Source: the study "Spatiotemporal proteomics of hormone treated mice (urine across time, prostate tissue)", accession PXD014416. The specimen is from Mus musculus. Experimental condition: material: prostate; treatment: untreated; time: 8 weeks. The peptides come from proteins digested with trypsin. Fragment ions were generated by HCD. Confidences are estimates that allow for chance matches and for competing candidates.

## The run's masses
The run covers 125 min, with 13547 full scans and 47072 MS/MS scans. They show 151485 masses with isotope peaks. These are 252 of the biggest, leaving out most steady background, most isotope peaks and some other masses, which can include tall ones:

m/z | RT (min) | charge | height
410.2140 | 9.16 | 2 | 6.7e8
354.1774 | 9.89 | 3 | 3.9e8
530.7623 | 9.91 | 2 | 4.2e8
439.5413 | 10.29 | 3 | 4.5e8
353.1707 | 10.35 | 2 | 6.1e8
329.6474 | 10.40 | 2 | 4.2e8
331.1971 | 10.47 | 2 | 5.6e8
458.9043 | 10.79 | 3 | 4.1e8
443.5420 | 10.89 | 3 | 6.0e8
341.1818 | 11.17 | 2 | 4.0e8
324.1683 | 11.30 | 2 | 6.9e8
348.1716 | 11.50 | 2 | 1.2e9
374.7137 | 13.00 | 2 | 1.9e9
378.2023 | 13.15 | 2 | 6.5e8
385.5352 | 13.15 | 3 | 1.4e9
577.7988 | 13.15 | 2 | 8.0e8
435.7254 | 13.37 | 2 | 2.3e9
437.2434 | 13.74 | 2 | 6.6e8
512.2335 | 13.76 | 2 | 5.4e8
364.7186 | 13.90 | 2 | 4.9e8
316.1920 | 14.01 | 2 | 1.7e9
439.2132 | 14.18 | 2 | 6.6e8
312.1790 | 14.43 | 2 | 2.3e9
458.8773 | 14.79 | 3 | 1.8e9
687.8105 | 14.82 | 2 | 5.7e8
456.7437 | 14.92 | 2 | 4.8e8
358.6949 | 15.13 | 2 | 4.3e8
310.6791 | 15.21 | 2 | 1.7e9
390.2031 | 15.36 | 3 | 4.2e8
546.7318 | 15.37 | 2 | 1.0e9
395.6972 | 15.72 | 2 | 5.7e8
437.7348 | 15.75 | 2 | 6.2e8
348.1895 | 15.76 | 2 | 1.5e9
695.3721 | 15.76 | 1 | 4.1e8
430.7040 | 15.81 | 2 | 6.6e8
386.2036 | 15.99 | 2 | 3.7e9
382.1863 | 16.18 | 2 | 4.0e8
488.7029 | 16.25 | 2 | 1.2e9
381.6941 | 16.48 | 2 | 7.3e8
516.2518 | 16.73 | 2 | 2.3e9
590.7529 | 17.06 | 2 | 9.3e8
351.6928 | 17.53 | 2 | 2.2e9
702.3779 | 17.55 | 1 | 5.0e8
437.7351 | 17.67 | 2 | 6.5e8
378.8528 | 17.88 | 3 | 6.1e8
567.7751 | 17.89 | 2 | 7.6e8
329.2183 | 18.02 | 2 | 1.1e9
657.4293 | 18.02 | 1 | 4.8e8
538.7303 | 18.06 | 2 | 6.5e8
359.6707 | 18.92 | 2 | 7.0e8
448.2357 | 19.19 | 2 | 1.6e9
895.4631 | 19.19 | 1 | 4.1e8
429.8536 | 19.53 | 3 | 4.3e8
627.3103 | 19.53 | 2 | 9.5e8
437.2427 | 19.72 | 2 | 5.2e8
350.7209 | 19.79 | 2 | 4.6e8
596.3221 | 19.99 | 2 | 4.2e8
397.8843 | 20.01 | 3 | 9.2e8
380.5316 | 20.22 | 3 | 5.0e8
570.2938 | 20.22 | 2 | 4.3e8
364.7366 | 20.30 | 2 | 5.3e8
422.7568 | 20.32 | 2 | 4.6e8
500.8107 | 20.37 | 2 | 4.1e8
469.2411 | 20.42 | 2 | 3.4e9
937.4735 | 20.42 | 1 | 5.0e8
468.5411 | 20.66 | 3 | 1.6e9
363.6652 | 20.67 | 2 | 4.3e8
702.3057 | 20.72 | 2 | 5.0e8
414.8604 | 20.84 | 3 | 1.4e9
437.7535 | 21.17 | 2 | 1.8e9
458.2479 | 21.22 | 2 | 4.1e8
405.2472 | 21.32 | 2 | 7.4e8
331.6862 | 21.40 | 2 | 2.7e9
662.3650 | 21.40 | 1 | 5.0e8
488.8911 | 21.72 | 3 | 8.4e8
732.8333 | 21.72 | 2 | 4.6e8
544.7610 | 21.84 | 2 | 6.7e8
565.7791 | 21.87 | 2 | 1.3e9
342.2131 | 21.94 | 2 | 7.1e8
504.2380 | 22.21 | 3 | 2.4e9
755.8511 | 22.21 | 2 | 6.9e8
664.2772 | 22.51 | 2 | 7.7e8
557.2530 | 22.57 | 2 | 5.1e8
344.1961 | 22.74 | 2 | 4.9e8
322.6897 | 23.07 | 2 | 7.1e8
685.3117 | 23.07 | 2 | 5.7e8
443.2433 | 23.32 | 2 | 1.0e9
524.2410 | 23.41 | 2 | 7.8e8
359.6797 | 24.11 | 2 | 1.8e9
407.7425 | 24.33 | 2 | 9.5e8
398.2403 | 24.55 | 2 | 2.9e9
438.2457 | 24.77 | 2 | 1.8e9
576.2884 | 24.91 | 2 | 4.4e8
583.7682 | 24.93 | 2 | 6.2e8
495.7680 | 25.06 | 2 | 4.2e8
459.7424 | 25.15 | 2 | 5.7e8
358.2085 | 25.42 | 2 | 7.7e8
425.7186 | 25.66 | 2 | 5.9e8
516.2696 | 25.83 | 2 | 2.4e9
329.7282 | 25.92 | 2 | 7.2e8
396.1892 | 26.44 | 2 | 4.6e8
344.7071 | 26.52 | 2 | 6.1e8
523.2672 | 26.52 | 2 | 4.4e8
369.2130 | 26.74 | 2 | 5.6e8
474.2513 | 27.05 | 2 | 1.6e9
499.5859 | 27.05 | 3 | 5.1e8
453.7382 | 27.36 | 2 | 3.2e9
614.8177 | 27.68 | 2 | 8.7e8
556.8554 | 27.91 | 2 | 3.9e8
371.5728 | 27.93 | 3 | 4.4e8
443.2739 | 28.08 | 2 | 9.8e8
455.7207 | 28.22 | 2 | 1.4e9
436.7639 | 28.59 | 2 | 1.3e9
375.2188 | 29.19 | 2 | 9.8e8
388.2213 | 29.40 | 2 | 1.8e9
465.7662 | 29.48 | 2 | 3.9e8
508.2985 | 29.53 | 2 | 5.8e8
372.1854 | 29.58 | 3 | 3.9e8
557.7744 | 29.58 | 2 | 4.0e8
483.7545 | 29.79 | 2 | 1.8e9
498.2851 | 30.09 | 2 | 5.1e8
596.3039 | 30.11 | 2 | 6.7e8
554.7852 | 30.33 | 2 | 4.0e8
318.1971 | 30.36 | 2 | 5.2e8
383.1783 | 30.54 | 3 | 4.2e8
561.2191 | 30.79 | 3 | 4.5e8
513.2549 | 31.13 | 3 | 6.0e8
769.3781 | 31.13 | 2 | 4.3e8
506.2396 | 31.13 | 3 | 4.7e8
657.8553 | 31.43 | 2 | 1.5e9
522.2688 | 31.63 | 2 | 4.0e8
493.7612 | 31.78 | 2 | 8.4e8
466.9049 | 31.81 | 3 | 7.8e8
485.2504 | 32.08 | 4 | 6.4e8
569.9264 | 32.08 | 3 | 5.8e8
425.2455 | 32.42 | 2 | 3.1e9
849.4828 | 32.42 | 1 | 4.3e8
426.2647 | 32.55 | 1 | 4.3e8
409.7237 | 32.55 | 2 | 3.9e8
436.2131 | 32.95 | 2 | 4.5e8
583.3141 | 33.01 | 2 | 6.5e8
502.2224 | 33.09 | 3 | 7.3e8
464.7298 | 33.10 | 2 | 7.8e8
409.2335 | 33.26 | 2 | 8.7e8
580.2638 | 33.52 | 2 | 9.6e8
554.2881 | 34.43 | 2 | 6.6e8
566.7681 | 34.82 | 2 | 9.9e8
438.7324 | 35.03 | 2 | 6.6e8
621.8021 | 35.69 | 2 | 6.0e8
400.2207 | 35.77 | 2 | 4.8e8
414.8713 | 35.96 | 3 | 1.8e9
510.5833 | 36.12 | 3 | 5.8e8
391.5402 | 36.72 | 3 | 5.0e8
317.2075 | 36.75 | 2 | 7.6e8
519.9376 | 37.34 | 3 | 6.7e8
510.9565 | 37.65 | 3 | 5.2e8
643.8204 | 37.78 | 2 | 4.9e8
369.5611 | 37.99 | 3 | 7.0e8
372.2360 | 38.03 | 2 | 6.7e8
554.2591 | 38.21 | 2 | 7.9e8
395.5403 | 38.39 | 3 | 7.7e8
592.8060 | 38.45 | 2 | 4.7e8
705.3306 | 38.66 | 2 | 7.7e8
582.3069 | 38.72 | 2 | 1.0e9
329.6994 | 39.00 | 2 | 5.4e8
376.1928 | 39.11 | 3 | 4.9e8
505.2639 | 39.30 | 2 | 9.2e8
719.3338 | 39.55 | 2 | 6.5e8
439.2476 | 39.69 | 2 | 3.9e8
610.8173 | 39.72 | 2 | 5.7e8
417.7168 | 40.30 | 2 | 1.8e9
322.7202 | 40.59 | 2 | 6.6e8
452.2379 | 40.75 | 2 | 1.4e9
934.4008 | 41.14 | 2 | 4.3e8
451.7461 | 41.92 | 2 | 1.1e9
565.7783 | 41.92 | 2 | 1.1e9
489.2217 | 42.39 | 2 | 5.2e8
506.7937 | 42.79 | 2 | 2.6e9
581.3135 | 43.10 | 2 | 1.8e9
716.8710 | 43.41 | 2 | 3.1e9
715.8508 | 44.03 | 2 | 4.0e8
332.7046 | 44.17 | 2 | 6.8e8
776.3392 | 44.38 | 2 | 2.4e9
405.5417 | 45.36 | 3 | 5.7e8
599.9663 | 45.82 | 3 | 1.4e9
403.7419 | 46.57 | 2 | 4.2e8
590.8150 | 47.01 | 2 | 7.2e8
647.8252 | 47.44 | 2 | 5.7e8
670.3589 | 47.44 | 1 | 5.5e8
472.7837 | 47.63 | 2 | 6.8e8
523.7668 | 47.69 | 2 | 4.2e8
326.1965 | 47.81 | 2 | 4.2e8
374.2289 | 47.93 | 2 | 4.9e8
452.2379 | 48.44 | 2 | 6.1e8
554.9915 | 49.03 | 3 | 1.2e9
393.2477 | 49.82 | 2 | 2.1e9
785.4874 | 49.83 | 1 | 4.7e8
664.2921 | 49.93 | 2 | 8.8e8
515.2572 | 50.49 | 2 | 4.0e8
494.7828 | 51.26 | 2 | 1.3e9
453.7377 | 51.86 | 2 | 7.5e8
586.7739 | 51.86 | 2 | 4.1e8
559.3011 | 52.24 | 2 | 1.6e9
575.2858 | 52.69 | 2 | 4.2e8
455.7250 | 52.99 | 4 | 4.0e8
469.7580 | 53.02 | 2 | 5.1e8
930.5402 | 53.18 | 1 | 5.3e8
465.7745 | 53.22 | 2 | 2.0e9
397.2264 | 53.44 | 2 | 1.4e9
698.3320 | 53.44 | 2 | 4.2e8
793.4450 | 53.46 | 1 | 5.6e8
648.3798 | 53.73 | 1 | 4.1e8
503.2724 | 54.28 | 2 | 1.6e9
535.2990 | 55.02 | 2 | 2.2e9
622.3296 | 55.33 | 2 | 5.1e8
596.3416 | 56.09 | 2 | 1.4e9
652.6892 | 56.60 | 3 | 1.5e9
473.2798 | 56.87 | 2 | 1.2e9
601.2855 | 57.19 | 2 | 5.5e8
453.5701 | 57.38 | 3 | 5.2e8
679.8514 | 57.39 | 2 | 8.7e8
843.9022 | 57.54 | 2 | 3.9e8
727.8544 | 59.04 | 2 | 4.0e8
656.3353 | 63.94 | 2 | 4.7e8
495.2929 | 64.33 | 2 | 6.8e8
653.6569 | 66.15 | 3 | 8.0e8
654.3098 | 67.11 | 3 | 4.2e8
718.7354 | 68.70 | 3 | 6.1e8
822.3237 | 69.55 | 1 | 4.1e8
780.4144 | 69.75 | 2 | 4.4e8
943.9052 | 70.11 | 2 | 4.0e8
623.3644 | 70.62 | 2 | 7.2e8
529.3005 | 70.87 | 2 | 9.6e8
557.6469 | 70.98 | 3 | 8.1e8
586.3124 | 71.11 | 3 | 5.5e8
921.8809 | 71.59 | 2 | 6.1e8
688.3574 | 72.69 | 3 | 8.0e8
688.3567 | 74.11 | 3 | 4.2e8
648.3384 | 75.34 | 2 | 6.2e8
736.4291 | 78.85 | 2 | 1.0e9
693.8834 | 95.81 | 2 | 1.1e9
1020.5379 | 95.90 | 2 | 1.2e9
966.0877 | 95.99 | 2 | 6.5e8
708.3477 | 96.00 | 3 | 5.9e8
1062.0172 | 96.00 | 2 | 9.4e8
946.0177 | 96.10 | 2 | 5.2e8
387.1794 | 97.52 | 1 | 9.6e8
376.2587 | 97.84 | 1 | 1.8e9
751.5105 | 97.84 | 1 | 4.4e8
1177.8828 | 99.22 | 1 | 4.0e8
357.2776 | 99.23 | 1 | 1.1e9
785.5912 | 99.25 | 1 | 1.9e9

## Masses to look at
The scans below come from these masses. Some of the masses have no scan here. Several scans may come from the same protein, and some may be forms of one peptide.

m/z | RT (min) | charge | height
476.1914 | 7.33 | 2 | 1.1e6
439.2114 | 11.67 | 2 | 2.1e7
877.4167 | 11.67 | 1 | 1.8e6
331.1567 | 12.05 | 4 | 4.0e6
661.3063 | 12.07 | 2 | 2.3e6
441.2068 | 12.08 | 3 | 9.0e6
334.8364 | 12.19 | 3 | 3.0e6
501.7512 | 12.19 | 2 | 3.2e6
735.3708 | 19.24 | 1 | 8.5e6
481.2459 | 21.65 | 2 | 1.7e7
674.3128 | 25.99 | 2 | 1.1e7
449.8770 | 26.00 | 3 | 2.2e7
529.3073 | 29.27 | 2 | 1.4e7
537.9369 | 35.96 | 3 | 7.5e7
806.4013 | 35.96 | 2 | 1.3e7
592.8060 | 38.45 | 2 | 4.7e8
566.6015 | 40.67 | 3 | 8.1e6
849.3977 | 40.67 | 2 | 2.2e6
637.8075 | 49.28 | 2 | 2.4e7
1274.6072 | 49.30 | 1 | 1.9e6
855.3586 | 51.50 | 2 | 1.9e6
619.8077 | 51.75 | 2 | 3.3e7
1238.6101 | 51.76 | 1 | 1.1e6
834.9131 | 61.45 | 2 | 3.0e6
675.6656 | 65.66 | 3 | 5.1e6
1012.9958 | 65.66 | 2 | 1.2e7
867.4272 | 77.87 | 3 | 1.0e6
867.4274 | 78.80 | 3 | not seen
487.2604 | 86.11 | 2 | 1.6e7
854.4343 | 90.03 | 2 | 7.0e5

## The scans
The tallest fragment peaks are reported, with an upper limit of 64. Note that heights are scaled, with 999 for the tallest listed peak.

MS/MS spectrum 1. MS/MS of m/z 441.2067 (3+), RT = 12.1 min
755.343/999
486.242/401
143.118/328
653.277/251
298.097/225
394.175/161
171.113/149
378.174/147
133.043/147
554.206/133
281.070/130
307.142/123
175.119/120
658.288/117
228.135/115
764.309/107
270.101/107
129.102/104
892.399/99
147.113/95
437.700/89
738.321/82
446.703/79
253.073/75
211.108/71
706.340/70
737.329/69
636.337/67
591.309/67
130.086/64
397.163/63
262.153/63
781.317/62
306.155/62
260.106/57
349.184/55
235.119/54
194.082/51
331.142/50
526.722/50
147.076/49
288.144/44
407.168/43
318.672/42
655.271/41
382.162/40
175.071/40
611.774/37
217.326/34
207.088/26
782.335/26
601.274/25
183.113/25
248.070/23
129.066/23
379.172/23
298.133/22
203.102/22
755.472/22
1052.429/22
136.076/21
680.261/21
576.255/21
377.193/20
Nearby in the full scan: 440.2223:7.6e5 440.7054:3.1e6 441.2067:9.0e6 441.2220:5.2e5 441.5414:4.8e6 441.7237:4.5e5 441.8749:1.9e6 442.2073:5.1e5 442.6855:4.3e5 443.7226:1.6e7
Call: VAVC(+57.02)HPGDHSSR 0.99
Annotated peaks:
mz,ion
175.119,y1
262.153,y2
349.184,y3
486.242,y4
601.274,y5
658.288,y6
755.343,y7
378.174,y7++
892.399,y8
446.703,y8++
1052.429,y9
526.722,y9++
576.255,y10++
611.774,y11++
171.113,b2
737.329,y7-H2O
738.321,y7-NH3
437.700,y8-H2O++
143.118,a2
147.076,int(SS-CO)
175.071,int(SS)
235.119,int(HP)
260.106,int(VC(+57.02))
270.101,int(C(+57.02)H-CO)
298.097,int(C(+57.02)H)
331.142,int(AVC(+57.02))
397.163,int(VC(+57.02)H)
407.168,int(HPGD)
133.043,imm(C(cam))

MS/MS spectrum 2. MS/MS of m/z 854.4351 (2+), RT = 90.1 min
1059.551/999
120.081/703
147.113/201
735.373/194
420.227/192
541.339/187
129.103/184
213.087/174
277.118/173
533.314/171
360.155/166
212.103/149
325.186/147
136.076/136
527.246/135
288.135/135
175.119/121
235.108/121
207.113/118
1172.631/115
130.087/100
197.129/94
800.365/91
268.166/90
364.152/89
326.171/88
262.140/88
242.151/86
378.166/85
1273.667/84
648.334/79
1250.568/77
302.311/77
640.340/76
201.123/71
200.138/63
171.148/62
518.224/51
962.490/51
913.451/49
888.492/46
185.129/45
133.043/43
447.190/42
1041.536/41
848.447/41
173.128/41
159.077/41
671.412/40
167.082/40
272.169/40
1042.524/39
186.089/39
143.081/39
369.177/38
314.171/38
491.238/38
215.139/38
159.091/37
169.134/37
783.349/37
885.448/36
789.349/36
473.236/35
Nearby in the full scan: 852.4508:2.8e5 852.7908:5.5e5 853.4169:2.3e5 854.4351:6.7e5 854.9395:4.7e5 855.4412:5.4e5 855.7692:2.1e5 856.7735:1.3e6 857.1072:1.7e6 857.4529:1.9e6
Call: ASFETLPNISDLC(+57.02)LK 0.99
Annotated peaks:
mz,ion
147.113,y1
420.227,y3
533.314,y4
648.334,y5
735.373,y6
848.447,y7
962.490,y8
1059.551,y9
1172.631,y10
1273.667,y11
159.077,b2
129.103,y1-H2O
130.087,y1-NH3
473.236,y8-NH3++
1041.536,y9-H2O
288.135,b3-H2O
518.224,b5-H2O
1042.524,b10-H2O
173.128,int(IS-CO)
197.129,int(TL-H2O)
201.123,int(IS)
207.113,int(SF-CO)
212.103,int(PN)
215.139,int(TL)
235.108,int(SF)
277.118,int(FE)
325.186,int(LPN)
360.155,int(FET-H2O)
364.152,int(SFE)
378.166,int(FET)
527.246,int(PNISD)
120.081,imm(F)
133.043,imm(C(cam))

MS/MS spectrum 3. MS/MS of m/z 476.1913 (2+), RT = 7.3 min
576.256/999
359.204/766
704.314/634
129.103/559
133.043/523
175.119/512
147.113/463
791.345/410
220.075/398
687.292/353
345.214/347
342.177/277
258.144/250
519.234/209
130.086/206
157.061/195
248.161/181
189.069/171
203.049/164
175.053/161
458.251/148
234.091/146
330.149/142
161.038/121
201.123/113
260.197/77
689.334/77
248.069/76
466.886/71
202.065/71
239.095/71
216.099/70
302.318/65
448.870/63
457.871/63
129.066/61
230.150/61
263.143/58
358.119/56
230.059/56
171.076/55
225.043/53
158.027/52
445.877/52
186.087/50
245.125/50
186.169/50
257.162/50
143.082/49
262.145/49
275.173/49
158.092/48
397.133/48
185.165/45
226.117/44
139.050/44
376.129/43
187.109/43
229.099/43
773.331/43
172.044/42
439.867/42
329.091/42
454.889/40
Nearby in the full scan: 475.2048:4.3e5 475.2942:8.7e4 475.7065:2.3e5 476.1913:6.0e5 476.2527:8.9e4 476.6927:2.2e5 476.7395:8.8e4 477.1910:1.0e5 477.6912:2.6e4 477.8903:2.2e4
Call: C(+57.02)SQGC(+57.02)PSR 0.99
Annotated peaks:
mz,ion
175.119,y1
359.204,y3
519.234,y4
576.256,y5
704.314,y6
791.345,y7
248.069,b2
376.129,b3
158.092,y1-NH3
245.125,y2-NH3
342.177,y3-NH3
687.292,y6-NH3
773.331,y7-H2O
230.059,b2-H2O
358.119,b3-H2O
133.043,a1
220.075,a2
186.087,int(QG)
216.099,int(SQ)

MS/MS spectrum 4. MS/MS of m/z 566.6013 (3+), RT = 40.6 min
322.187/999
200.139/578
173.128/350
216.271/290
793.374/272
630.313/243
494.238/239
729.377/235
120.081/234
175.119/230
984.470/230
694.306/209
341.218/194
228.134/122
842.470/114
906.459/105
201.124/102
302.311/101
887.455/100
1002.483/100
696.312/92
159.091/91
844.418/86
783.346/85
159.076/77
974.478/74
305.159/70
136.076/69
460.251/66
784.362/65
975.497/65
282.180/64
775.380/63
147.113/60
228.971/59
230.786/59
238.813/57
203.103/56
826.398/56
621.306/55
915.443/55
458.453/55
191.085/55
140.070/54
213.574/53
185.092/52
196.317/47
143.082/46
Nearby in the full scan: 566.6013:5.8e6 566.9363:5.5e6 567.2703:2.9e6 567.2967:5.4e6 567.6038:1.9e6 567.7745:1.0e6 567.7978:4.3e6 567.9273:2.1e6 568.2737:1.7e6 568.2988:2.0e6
Call: SLERPSSSASMAGDFR 0.90
Annotated peaks:
mz,ion
175.119,y1
322.187,y2
494.238,y4
696.312,y6
783.346,y7
201.124,b2
844.418,b8
915.443,b9
1002.483,b10
305.159,y2-NH3
826.398,b8-H2O
984.470,b10-H2O
173.128,a2
887.455,a9
159.076,int(SA)
185.092,int(PS)
120.081,imm(F)

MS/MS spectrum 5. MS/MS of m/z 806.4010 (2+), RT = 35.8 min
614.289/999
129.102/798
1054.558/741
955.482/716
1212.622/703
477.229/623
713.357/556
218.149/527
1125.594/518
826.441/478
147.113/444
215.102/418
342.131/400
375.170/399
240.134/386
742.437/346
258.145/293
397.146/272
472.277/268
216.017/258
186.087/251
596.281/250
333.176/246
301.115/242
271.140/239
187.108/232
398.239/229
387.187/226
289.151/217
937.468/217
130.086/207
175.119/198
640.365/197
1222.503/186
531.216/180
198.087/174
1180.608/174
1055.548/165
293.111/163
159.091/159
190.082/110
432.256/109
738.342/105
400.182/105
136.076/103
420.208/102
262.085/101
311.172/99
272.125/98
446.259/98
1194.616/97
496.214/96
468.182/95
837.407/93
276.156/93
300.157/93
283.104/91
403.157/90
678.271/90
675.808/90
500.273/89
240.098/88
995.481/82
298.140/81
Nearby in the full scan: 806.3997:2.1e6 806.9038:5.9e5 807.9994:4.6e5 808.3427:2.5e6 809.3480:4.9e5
Call: VDGQSAVEIVHGSDAK 0.99
Annotated peaks:
mz,ion
147.113,y1
218.149,y2
333.176,y3
420.208,y4
477.229,y5
614.289,y6
713.357,y7
826.441,y8
955.482,y9
1054.558,y10
1125.594,y11
1212.622,y12
215.102,b2
272.125,b3
400.182,b4
129.102,y1-H2O
130.086,y1-NH3
596.281,y6-H2O
937.468,y9-H2O
1194.616,y12-H2O
187.108,a2
186.087,int(GQ)
240.134,int(SAV-H2O)
258.145,int(SAV)
300.157,int(AVE)
301.115,int(DGQ)
387.187,int(SAVE)
397.146,int(HGSD)

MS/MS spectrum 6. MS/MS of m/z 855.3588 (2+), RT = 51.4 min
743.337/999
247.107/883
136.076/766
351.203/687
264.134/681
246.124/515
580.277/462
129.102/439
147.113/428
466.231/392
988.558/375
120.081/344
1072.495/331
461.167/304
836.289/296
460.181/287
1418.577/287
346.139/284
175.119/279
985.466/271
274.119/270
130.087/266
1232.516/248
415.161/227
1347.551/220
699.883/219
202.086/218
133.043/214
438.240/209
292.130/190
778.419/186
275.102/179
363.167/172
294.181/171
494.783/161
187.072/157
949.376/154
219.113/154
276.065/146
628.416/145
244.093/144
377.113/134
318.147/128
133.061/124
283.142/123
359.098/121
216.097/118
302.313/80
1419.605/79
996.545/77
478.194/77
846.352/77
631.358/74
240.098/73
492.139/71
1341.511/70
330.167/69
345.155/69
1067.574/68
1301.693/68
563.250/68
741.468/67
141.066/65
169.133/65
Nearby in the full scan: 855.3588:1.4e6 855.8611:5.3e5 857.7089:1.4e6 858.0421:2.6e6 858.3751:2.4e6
Call: QYADC(+57.02)SEIYNDGFK 0.99
Annotated peaks:
mz,ion
147.113,y1
294.181,y2
351.203,y3
466.231,y4
580.277,y5
743.337,y6
985.466,y8
1072.495,y9
1232.516,y10
1347.551,y11
1418.577,y12
292.130,b2
363.167,b3
478.194,b4
129.102,y1-H2O
130.087,y1-NH3
563.250,y5-NH3
274.119,b2-H2O
275.102,b2-NH3
345.155,b3-H2O
346.139,b3-NH3
460.181,b4-H2O
461.167,b4-NH3
836.289,b7-H2O
949.376,b8-H2O
1341.511,b11-H2O
264.134,a2
846.352,precursor-H2O++
187.072,int(AD)
276.065,int(DC(+57.02))
330.167,int(SEI)
377.113,int(C(+57.02)SE)
492.139,int(DC(+57.02)SE)
120.081,imm(F)
133.043,imm(C(cam))
136.076,imm(Y)

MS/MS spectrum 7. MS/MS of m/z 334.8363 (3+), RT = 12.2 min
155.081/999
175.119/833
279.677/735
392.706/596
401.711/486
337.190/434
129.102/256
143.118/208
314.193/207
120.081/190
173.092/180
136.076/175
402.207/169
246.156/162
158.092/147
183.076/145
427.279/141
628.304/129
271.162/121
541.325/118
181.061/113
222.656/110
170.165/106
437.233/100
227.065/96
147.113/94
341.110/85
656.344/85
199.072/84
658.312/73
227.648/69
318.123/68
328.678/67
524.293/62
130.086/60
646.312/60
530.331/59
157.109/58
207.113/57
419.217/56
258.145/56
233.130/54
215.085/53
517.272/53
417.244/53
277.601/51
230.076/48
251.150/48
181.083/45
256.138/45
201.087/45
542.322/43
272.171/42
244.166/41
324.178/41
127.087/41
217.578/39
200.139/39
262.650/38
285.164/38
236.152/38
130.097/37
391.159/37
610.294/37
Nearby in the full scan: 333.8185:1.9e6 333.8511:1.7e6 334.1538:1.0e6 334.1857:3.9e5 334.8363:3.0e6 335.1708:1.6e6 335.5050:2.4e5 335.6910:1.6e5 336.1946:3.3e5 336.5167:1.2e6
Call: EAEDNLRR 0.99
Annotated peaks:
mz,ion
175.119,y1
222.656,y3++
279.677,y4++
337.190,y5++
401.711,y6++
437.233,y7++
201.087,b2
157.109,y1-H2O
158.092,y1-NH3
314.193,y2-NH3
427.279,y3-NH3
541.325,y4-NH3
271.162,y4-NH3++
656.344,y5-NH3
328.678,y5-NH3++
392.706,y6-H2O++
183.076,b2-H2O
173.092,a2
230.076,int(DN)

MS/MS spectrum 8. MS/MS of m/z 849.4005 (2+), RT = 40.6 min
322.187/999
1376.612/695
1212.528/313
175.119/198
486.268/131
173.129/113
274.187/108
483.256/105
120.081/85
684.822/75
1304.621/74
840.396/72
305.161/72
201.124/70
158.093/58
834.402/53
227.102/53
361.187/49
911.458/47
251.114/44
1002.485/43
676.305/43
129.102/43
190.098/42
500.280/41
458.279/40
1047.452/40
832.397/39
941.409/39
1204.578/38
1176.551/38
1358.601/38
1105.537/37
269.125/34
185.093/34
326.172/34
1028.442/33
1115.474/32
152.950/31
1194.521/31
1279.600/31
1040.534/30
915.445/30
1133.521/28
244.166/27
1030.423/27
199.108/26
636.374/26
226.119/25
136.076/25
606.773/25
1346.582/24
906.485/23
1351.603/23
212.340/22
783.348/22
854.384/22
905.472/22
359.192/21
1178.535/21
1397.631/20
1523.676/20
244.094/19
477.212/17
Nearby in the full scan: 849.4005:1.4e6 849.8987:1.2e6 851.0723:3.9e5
Same neutral mass as scan 4, at another charge and at about the same time. The peaks in common include that scan's b2, b9, b10, y1, y2 and y7.
Call: SLERPSSSASMAGDFR 0.99
Annotated peaks:
mz,ion
175.119,y1
322.187,y2
783.348,y7
854.384,y8
941.409,y9
1028.442,y10
1115.474,y11
1212.528,y12
606.773,y12++
684.822,y13++
201.124,b2
486.268,b4
915.445,b9
1002.485,b10
1133.521,b11
1204.578,b12
1376.612,b14
1523.676,b15
158.093,y1-NH3
305.161,y2-NH3
477.212,y4-NH3
1194.521,y12-H2O
1351.603,y13-NH3
676.305,y13-NH3++
1358.601,b14-H2O
173.129,a2
1105.537,a11
840.396,precursor-H2O++
185.093,int(PS)
244.094,int(AGD)
120.081,imm(F)

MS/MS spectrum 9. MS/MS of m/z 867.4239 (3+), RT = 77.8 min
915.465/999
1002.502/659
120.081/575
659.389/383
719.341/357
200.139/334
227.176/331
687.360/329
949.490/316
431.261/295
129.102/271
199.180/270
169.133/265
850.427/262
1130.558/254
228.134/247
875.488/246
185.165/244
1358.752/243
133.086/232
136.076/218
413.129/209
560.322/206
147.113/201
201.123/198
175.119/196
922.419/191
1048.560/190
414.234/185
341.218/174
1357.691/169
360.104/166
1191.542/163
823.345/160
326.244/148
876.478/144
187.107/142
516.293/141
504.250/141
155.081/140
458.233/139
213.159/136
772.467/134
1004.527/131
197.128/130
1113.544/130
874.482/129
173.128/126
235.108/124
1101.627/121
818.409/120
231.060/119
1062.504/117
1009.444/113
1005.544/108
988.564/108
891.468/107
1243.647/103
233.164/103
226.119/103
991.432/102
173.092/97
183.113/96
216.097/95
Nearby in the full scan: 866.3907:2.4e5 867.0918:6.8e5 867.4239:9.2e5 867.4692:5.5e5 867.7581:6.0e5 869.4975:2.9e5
Call: KDDVSYDVSISFLQSPVSQNTGGR as its M+1 isotope 0.99
Annotated peaks:
mz,ion
175.119,y1
504.250,y5
719.341,y7
818.409,y8
915.465,y9
1002.502,y10
1130.558,y11
1243.647,y12
458.233,b4
823.345,b7
922.419,b8
1009.444,b9
1113.544,y11-NH3
1062.504,y20-H2O++
226.119,b2-H2O
991.432,b9-H2O
1191.542,b11-H2O
216.097,int(TGG)
120.081,imm(F)
136.076,imm(Y)

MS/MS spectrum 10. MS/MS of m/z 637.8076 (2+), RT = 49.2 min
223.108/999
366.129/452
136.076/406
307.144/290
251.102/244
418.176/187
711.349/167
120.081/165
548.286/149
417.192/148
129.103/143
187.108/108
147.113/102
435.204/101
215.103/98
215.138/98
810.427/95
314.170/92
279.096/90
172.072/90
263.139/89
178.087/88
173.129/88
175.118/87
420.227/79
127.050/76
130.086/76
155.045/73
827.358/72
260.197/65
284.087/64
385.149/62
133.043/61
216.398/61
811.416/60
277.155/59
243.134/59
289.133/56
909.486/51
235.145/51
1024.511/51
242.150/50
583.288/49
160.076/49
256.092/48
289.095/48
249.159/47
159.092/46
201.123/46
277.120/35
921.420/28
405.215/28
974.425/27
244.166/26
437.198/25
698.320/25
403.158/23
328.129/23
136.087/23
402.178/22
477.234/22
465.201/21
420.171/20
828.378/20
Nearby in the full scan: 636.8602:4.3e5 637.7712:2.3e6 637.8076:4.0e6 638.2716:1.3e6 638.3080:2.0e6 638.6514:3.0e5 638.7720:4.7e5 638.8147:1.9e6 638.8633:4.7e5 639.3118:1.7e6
Call: SYDVVYLQC(+57.02)K 0.99
Annotated peaks:
mz,ion
147.113,y1
307.144,y2
435.204,y3
548.286,y4
711.349,y5
909.486,y7
1024.511,y8
251.102,b2
366.129,b3
465.201,b4
129.103,y1-H2O
130.086,y1-NH3
289.133,y2-H2O
417.192,y3-H2O
418.176,y3-NH3
223.108,a2
187.108,int(DV-CO)
215.103,int(DV)
235.145,int(VY-CO)
242.150,int(LQ)
249.159,int(YL-CO)
263.139,int(VY)
277.155,int(YL)
279.096,int(YD)
289.095,int(QC(+57.02))
314.170,int(DVV)
402.178,int(LQC(+57.02))
405.215,int(YLQ)
477.234,int(YDVV)
133.043,imm(C(cam))
136.076,imm(Y)

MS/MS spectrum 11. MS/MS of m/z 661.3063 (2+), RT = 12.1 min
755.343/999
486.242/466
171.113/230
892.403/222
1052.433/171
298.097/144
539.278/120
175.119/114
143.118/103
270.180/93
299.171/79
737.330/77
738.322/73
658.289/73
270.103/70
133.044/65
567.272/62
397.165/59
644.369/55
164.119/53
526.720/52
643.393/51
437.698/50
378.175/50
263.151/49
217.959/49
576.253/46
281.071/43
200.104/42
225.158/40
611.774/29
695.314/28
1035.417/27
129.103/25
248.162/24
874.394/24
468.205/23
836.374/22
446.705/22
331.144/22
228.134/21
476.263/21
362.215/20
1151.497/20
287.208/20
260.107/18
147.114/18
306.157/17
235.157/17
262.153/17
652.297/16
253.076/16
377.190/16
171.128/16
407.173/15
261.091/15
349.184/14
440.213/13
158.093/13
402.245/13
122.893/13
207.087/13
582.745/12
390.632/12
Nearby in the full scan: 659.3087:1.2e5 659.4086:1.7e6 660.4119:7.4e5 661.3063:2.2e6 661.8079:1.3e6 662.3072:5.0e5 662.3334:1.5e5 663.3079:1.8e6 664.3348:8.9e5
The same neutral mass as scan 1, in a different charge state and at about the same time. Shared peaks include that scan's y7, y7++, y8, y8++, y9, y9++, y10++ and y11++.
Call: VAVC(+57.02)HPGDHSSR 0.99
Annotated peaks:
mz,ion
175.119,y1
262.153,y2
349.184,y3
486.242,y4
658.289,y6
755.343,y7
378.175,y7++
892.403,y8
446.705,y8++
1052.433,y9
526.720,y9++
1151.497,y10
576.253,y10++
611.774,y11++
171.113,b2
270.180,b3
567.272,b5
836.374,b8
158.093,y1-NH3
737.330,y7-H2O
738.322,y7-NH3
874.394,y8-H2O
437.698,y8-H2O++
143.118,a2
539.278,a5
652.297,precursor-H2O++
260.107,int(VC(+57.02))
270.103,int(C(+57.02)H-CO)
298.097,int(C(+57.02)H)
331.144,int(AVC(+57.02))
397.165,int(VC(+57.02)H)
468.205,int(AVC(+57.02)H)
133.044,imm(C(cam))

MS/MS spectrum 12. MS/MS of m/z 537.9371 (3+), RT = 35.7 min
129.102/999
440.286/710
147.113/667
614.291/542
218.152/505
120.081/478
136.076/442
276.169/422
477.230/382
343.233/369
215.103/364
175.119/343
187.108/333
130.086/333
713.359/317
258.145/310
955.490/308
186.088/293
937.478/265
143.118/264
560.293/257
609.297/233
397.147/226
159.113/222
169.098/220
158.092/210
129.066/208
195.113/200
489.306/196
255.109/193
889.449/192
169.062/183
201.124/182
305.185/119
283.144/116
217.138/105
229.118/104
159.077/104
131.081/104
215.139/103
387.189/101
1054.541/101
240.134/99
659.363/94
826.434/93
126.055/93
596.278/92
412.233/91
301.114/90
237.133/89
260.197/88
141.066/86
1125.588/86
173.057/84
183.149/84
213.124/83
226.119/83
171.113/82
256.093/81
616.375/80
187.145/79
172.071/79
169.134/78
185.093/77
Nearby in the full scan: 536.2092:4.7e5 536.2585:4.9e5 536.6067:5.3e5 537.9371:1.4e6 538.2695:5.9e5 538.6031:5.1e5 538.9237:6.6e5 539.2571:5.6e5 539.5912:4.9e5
The same neutral mass as scan 5, at another charge and at about the same time. The peaks in common include that scan's y2, y5, y6, y7, y8, y9, y10 and y11.
Call: VDGQSAVEIVHGSDAK 0.99
Annotated peaks:
mz,ion
147.113,y1
218.152,y2
477.230,y5
614.291,y6
713.359,y7
826.434,y8
955.490,y9
1054.541,y10
1125.588,y11
215.103,b2
129.102,y1-H2O
130.086,y1-NH3
201.124,y2-NH3
596.278,y6-H2O
937.478,y9-H2O
187.108,a2
240.134,int(SAV-H2O)
258.145,int(SAV)
301.114,int(DGQ)
387.189,int(SAVE)
397.147,int(HGSD)

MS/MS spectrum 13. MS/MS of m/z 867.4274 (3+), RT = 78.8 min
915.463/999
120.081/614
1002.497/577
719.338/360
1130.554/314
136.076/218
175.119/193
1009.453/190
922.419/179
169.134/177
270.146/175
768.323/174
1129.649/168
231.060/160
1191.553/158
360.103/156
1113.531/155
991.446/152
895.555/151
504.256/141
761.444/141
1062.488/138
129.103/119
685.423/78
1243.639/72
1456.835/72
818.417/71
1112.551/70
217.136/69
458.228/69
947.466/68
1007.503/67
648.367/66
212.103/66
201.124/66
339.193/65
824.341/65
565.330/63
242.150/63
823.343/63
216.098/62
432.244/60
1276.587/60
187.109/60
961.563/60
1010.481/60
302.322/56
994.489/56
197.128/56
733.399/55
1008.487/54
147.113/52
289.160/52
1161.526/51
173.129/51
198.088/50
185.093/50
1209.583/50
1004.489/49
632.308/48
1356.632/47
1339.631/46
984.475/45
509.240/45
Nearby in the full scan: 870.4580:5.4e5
Call: KDDVSYDVSISFLQSPVSQNTGGR as its M+1 isotope 0.99
Annotated peaks:
mz,ion
175.119,y1
289.160,y3
504.256,y5
632.308,y6
719.338,y7
818.417,y8
915.463,y9
1002.497,y10
1130.554,y11
1243.639,y12
458.228,b4
823.343,b7
922.419,b8
1009.453,b9
1209.583,b11
1356.632,b12
984.475,b18++
1112.551,y11-H2O
1113.531,y11-NH3
991.446,b9-H2O
1191.553,b11-H2O
1339.631,b12-NH3
169.134,int(PV-CO)
173.129,int(SI-CO)
185.093,int(SP)
187.109,int(VS)
197.128,int(PV)
198.088,int(QS-H2O)
201.124,int(SI)
216.098,int(QS)
231.060,int(DD)
242.150,int(LQ)
120.081,imm(F)
136.076,imm(Y)
824.341,b7 iso1

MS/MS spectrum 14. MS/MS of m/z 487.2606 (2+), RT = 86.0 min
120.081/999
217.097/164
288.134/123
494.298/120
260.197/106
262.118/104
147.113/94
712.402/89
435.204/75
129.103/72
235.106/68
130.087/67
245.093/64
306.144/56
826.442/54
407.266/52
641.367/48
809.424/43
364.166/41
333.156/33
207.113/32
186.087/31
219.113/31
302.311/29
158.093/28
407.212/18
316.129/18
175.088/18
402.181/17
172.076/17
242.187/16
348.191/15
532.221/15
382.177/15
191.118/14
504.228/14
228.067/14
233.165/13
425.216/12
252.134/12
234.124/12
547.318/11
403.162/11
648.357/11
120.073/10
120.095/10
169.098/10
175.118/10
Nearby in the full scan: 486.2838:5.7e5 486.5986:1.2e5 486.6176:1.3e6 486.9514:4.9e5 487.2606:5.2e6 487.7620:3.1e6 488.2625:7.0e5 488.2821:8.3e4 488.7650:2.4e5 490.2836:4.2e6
Call: FNAFSFLK 0.99
Annotated peaks:
mz,ion
147.113,y1
260.197,y2
407.266,y3
494.298,y4
641.367,y5
712.402,y6
826.442,y7
262.118,b2
333.156,b3
129.103,y1-H2O
130.087,y1-NH3
242.187,y2-H2O
348.191,y6-NH3++
809.424,y7-NH3
245.093,b2-NH3
316.129,b3-NH3
234.124,a2
158.093,int(NA-CO)
186.087,int(NA)
191.118,int(AF-CO)
207.113,int(FS-CO)
217.097,int(FS-H2O)
219.113,int(AF)
235.106,int(FS)
288.134,int(AFS-H2O)
306.144,int(AFS)
364.166,int(FSF-H2O)
382.177,int(FSF)
120.081,imm(F)

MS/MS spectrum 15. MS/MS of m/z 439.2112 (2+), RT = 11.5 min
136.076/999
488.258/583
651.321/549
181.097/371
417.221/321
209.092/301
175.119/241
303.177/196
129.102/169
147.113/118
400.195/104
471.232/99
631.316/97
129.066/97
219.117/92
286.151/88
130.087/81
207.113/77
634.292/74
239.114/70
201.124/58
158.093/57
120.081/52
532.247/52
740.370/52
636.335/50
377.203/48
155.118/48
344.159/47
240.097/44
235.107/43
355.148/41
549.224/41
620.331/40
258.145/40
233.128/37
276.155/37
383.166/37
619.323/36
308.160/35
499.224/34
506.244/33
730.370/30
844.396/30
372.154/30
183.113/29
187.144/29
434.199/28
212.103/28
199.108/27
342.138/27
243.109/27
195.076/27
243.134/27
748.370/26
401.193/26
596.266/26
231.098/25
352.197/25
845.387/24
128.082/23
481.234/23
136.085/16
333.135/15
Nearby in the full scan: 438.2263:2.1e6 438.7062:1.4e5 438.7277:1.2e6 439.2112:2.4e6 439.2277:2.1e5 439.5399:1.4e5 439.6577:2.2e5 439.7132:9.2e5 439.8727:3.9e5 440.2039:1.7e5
Call: EPYANQR 0.99
Annotated peaks:
mz,ion
175.119,y1
303.177,y2
417.221,y3
488.258,y4
651.321,y5
748.370,y6
158.093,y1-NH3
286.151,y2-NH3
400.195,y3-NH3
471.232,y4-NH3
634.292,y5-NH3
209.092,b2-H2O
372.154,b3-H2O
199.108,a2
207.113,int(YA-CO)
235.107,int(YA)
243.109,int(NQ)
136.076,imm(Y)

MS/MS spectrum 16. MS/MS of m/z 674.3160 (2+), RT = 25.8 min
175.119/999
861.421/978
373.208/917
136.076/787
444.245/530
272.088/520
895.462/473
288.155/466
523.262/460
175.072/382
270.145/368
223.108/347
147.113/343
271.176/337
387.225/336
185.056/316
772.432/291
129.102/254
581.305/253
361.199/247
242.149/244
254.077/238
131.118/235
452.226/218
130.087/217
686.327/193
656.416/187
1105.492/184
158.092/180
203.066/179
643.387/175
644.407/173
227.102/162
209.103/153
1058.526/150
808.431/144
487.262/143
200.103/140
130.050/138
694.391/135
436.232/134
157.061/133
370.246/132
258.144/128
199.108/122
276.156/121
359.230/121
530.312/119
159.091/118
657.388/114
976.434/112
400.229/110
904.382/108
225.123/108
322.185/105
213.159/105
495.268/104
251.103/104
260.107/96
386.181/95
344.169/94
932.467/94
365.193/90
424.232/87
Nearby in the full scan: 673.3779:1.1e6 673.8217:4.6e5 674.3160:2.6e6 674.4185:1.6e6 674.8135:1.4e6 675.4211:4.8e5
Call: DSSYSNLHAPEK 0.90
Annotated peaks:
mz,ion
147.113,y1
276.156,y2
373.208,y3
444.245,y4
581.305,y5
694.391,y6
808.431,y7
895.462,y8
1058.526,y9
203.066,b2
904.382,b8
129.102,y1-H2O
130.087,y1-NH3
258.144,y2-H2O
185.056,b2-H2O
272.088,b3-H2O
175.072,a2
322.185,int(LHA)
365.193,int(NLH)
436.232,int(NLHA)
452.226,int(SNLH)
136.076,imm(Y)

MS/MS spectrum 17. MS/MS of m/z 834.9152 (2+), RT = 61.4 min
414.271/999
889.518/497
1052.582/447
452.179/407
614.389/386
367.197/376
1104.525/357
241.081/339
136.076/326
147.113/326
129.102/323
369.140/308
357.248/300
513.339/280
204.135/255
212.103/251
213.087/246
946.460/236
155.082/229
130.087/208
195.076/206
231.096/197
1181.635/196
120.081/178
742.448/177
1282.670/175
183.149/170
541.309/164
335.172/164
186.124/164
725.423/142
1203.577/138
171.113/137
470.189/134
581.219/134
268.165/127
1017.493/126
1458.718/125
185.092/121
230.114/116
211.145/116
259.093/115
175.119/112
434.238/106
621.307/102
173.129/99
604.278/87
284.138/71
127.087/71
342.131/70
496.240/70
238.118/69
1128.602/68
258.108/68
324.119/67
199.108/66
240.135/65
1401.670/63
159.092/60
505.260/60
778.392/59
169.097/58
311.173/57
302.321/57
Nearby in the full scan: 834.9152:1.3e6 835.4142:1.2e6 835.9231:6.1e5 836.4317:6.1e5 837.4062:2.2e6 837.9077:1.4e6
Call: EEQTEYFQTVGPLK 0.90
Annotated peaks:
mz,ion
147.113,y1
357.248,y3
414.271,y4
513.339,y5
614.389,y6
742.448,y7
889.518,y8
1052.582,y9
1181.635,y10
1282.670,y11
259.093,b2
129.102,y1-H2O
130.087,y1-NH3
725.423,y7-NH3
241.081,b2-H2O
369.140,b3-H2O
470.189,b4-H2O
231.096,a2
127.087,int(GP-CO)
155.082,int(GP)
212.103,int(QT-H2O)
230.114,int(QT)
258.108,int(EQ)
120.081,imm(F)
136.076,imm(Y)
Probably mixed in: LPGPTVSASYSLEYGK [z=2] - y2 204.135, b2 211.145, b3 268.165, y3 367.197, y4 496.240, y8 946.460, y9 1017.493, y10 1104.525, y14 1458.718

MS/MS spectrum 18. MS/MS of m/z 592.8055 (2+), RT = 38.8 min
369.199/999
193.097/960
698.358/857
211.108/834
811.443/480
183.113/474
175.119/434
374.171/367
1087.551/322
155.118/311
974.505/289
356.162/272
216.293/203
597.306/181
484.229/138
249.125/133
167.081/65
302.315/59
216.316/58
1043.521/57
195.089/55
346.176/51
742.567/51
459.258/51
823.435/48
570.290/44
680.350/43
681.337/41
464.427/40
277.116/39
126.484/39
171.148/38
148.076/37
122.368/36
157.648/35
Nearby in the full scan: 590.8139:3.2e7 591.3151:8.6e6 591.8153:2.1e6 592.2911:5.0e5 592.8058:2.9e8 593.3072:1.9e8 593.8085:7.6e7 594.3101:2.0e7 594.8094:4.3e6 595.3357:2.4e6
Call: unassigned

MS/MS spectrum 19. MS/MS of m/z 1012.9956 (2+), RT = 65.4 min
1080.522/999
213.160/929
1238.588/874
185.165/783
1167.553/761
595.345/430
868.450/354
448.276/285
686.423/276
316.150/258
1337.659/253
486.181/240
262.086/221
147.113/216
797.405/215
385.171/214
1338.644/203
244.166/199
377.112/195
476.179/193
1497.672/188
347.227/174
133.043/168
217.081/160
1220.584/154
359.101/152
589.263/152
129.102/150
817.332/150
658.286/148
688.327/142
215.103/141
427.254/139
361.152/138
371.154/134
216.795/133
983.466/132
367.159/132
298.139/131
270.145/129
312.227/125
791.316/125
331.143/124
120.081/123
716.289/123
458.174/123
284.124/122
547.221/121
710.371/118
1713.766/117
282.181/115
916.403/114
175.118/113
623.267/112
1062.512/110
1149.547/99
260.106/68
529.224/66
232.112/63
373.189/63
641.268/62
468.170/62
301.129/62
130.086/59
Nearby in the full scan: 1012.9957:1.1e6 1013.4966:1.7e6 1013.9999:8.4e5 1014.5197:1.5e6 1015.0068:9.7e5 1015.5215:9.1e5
Call: LVVDTC(+57.02)VASPDASDFTTVK 0.99
Annotated peaks:
mz,ion
147.113,y1
347.227,y3
448.276,y4
595.345,y5
710.371,y6
797.405,y7
868.450,y8
983.466,y9
1080.522,y10
1167.553,y11
1238.588,y12
1337.659,y13
1497.672,y14
1713.766,y16
213.160,b2
312.227,b3
427.254,b4
688.327,b6
129.102,y1-H2O
130.086,y1-NH3
1062.512,y10-H2O
1149.547,y11-H2O
1220.584,y12-H2O
185.165,a2
215.103,int(VD)
217.081,int(DT)
232.112,int(C(+57.02)V-CO)
260.106,int(C(+57.02)V)
262.086,int(TC(+57.02))
284.124,int(PDA)
298.139,int(VDT-H2O)
316.150,int(VDT)
331.143,int(C(+57.02)VA)
359.101,int(DTC(+57.02)-H2O)
361.152,int(TC(+57.02)V)
371.154,int(ASPD)
377.112,int(DTC(+57.02))
476.179,int(VDTC(+57.02))
486.181,int(PDASD)
120.081,imm(F)
133.043,imm(C(cam))

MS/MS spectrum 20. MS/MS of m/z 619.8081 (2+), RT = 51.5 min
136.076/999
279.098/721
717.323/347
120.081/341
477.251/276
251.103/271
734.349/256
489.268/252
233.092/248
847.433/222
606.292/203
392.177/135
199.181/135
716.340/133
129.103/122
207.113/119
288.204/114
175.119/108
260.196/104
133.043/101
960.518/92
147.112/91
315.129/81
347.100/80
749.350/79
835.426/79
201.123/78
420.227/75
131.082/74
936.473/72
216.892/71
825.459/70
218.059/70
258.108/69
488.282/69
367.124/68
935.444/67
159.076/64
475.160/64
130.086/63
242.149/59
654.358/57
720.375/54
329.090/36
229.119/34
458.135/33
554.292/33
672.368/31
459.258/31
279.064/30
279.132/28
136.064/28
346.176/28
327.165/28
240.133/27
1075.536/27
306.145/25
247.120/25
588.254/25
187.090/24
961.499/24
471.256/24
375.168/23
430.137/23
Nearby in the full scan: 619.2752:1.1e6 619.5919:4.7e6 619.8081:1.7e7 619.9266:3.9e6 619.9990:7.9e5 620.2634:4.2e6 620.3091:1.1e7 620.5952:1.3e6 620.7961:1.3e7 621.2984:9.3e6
Call: YDLIQEGC(+57.02)IK 0.99
Annotated peaks:
mz,ion
147.112,y1
260.196,y2
420.227,y3
477.251,y4
606.292,y5
734.349,y6
847.433,y7
960.518,y8
1075.536,y9
279.098,b2
392.177,b3
129.103,y1-H2O
130.086,y1-NH3
716.340,y6-H2O
717.323,y6-NH3
251.103,a2
201.123,int(DL-CO)
218.059,int(GC(+57.02))
229.119,int(DL)
242.149,int(IQ)
258.108,int(QE)
315.129,int(QEG)
329.090,int(EGC(+57.02)-H2O)
347.100,int(EGC(+57.02))
475.160,int(QEGC(+57.02))
133.043,imm(C(cam))
136.076,imm(Y)

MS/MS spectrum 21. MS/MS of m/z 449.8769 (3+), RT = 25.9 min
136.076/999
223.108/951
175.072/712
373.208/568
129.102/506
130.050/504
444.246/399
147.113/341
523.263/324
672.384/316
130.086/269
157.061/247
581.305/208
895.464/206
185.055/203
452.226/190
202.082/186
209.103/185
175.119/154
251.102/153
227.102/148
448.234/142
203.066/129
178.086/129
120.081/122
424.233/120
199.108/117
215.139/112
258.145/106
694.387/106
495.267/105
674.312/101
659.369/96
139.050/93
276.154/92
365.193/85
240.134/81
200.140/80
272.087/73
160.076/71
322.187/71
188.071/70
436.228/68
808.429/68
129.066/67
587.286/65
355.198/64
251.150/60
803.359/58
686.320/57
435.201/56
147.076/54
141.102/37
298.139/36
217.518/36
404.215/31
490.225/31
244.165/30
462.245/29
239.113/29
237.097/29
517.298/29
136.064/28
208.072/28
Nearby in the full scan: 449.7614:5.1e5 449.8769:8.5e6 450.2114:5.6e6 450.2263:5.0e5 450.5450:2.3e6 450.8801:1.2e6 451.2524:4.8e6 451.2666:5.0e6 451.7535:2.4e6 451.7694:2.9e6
Same neutral mass as scan 16, at another charge and at about the same time. Recurring here: that scan's y1, y2, y3, y4, y5, y6, y7 and y8.
Call: DSSYSNLHAPEK 0.99
Annotated peaks:
mz,ion
147.113,y1
276.154,y2
373.208,y3
444.246,y4
581.305,y5
694.387,y6
808.429,y7
895.464,y8
448.234,y8++
203.066,b2
129.102,y1-H2O
130.086,y1-NH3
258.145,y2-H2O
355.198,y3-H2O
185.055,b2-H2O
272.087,b3-H2O
175.072,a2
674.312,precursor++
199.108,int(PE-CO)
202.082,int(SN)
209.103,int(HA)
223.108,int(SY-CO)
227.102,int(PE)
251.102,int(SY)
251.150,int(LH)
298.139,int(APE)
322.187,int(LHA)
365.193,int(NLH)
435.201,int(HAPE)
436.228,int(NLHA)
452.226,int(SNLH)
136.076,imm(Y)

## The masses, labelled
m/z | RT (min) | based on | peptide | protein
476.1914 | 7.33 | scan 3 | C(+57.02)SQGC(+57.02)PSR | Cdcp3
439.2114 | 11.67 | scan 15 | EPYANQR | Cdcp3
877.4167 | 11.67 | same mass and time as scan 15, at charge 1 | EPYANQR | Cdcp3
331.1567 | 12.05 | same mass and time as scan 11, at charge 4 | VAVC(+57.02)HPGDHSSR | Cdcp3
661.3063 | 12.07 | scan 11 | VAVC(+57.02)HPGDHSSR | Cdcp3
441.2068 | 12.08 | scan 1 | VAVC(+57.02)HPGDHSSR | Cdcp3
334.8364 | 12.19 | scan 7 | EAEDNLRR | Nars1
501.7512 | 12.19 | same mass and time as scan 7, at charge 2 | EAEDNLRR | Nars1
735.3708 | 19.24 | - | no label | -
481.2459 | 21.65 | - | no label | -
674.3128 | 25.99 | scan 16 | DSSYSNLHAPEK | Cdcp3
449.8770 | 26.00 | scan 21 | DSSYSNLHAPEK | Cdcp3
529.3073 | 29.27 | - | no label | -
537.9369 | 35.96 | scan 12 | VDGQSAVEIVHGSDAK | Cdcp3
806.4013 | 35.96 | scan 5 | VDGQSAVEIVHGSDAK | Cdcp3
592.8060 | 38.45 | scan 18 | no label | -
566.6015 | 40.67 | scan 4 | SLERPSSSASMAGDFR | Sorbs2
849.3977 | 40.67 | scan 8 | SLERPSSSASMAGDFR | Sorbs2
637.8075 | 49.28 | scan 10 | SYDVVYLQC(+57.02)K | Cdcp3
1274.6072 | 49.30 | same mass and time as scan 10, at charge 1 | SYDVVYLQC(+57.02)K | Cdcp3
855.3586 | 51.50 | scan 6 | QYADC(+57.02)SEIYNDGFK | Fgl1
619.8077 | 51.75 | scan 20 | YDLIQEGC(+57.02)IK | Cdcp3
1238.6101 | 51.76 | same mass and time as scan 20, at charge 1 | YDLIQEGC(+57.02)IK | Cdcp3
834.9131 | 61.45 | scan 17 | EEQTEYFQTVGPLK | Cdcp3
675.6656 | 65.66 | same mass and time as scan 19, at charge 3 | LVVDTC(+57.02)VASPDASDFTTVK | Cdcp3
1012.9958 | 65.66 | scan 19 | LVVDTC(+57.02)VASPDASDFTTVK | Cdcp3
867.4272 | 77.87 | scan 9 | KDDVSYDVSISFLQSPVSQNTGGR as its M+1 isotope | Cdcp3
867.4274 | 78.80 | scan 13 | KDDVSYDVSISFLQSPVSQNTGGR as its M+1 isotope | Cdcp3
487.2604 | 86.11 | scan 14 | FNAFSFLK | Cdcp3
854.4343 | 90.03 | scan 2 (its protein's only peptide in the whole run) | ASFETLPNISDLC(+57.02)LK | Mtfr1l (rests on one peptide)

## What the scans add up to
- Scans 1, 3, 5, 9, 10, 11, 12, 13, 14, 15, 16, 17, 19, 20 and 21: 11 peptides of Scavenger receptor cysteine-rich domain-containing protein DMBT1 (Cdcp3, A0A1L1SUH6). These scans cover residues 2514-2560, 2578-2618, 2625-2662 and 2671-2684 of its 2696 residues.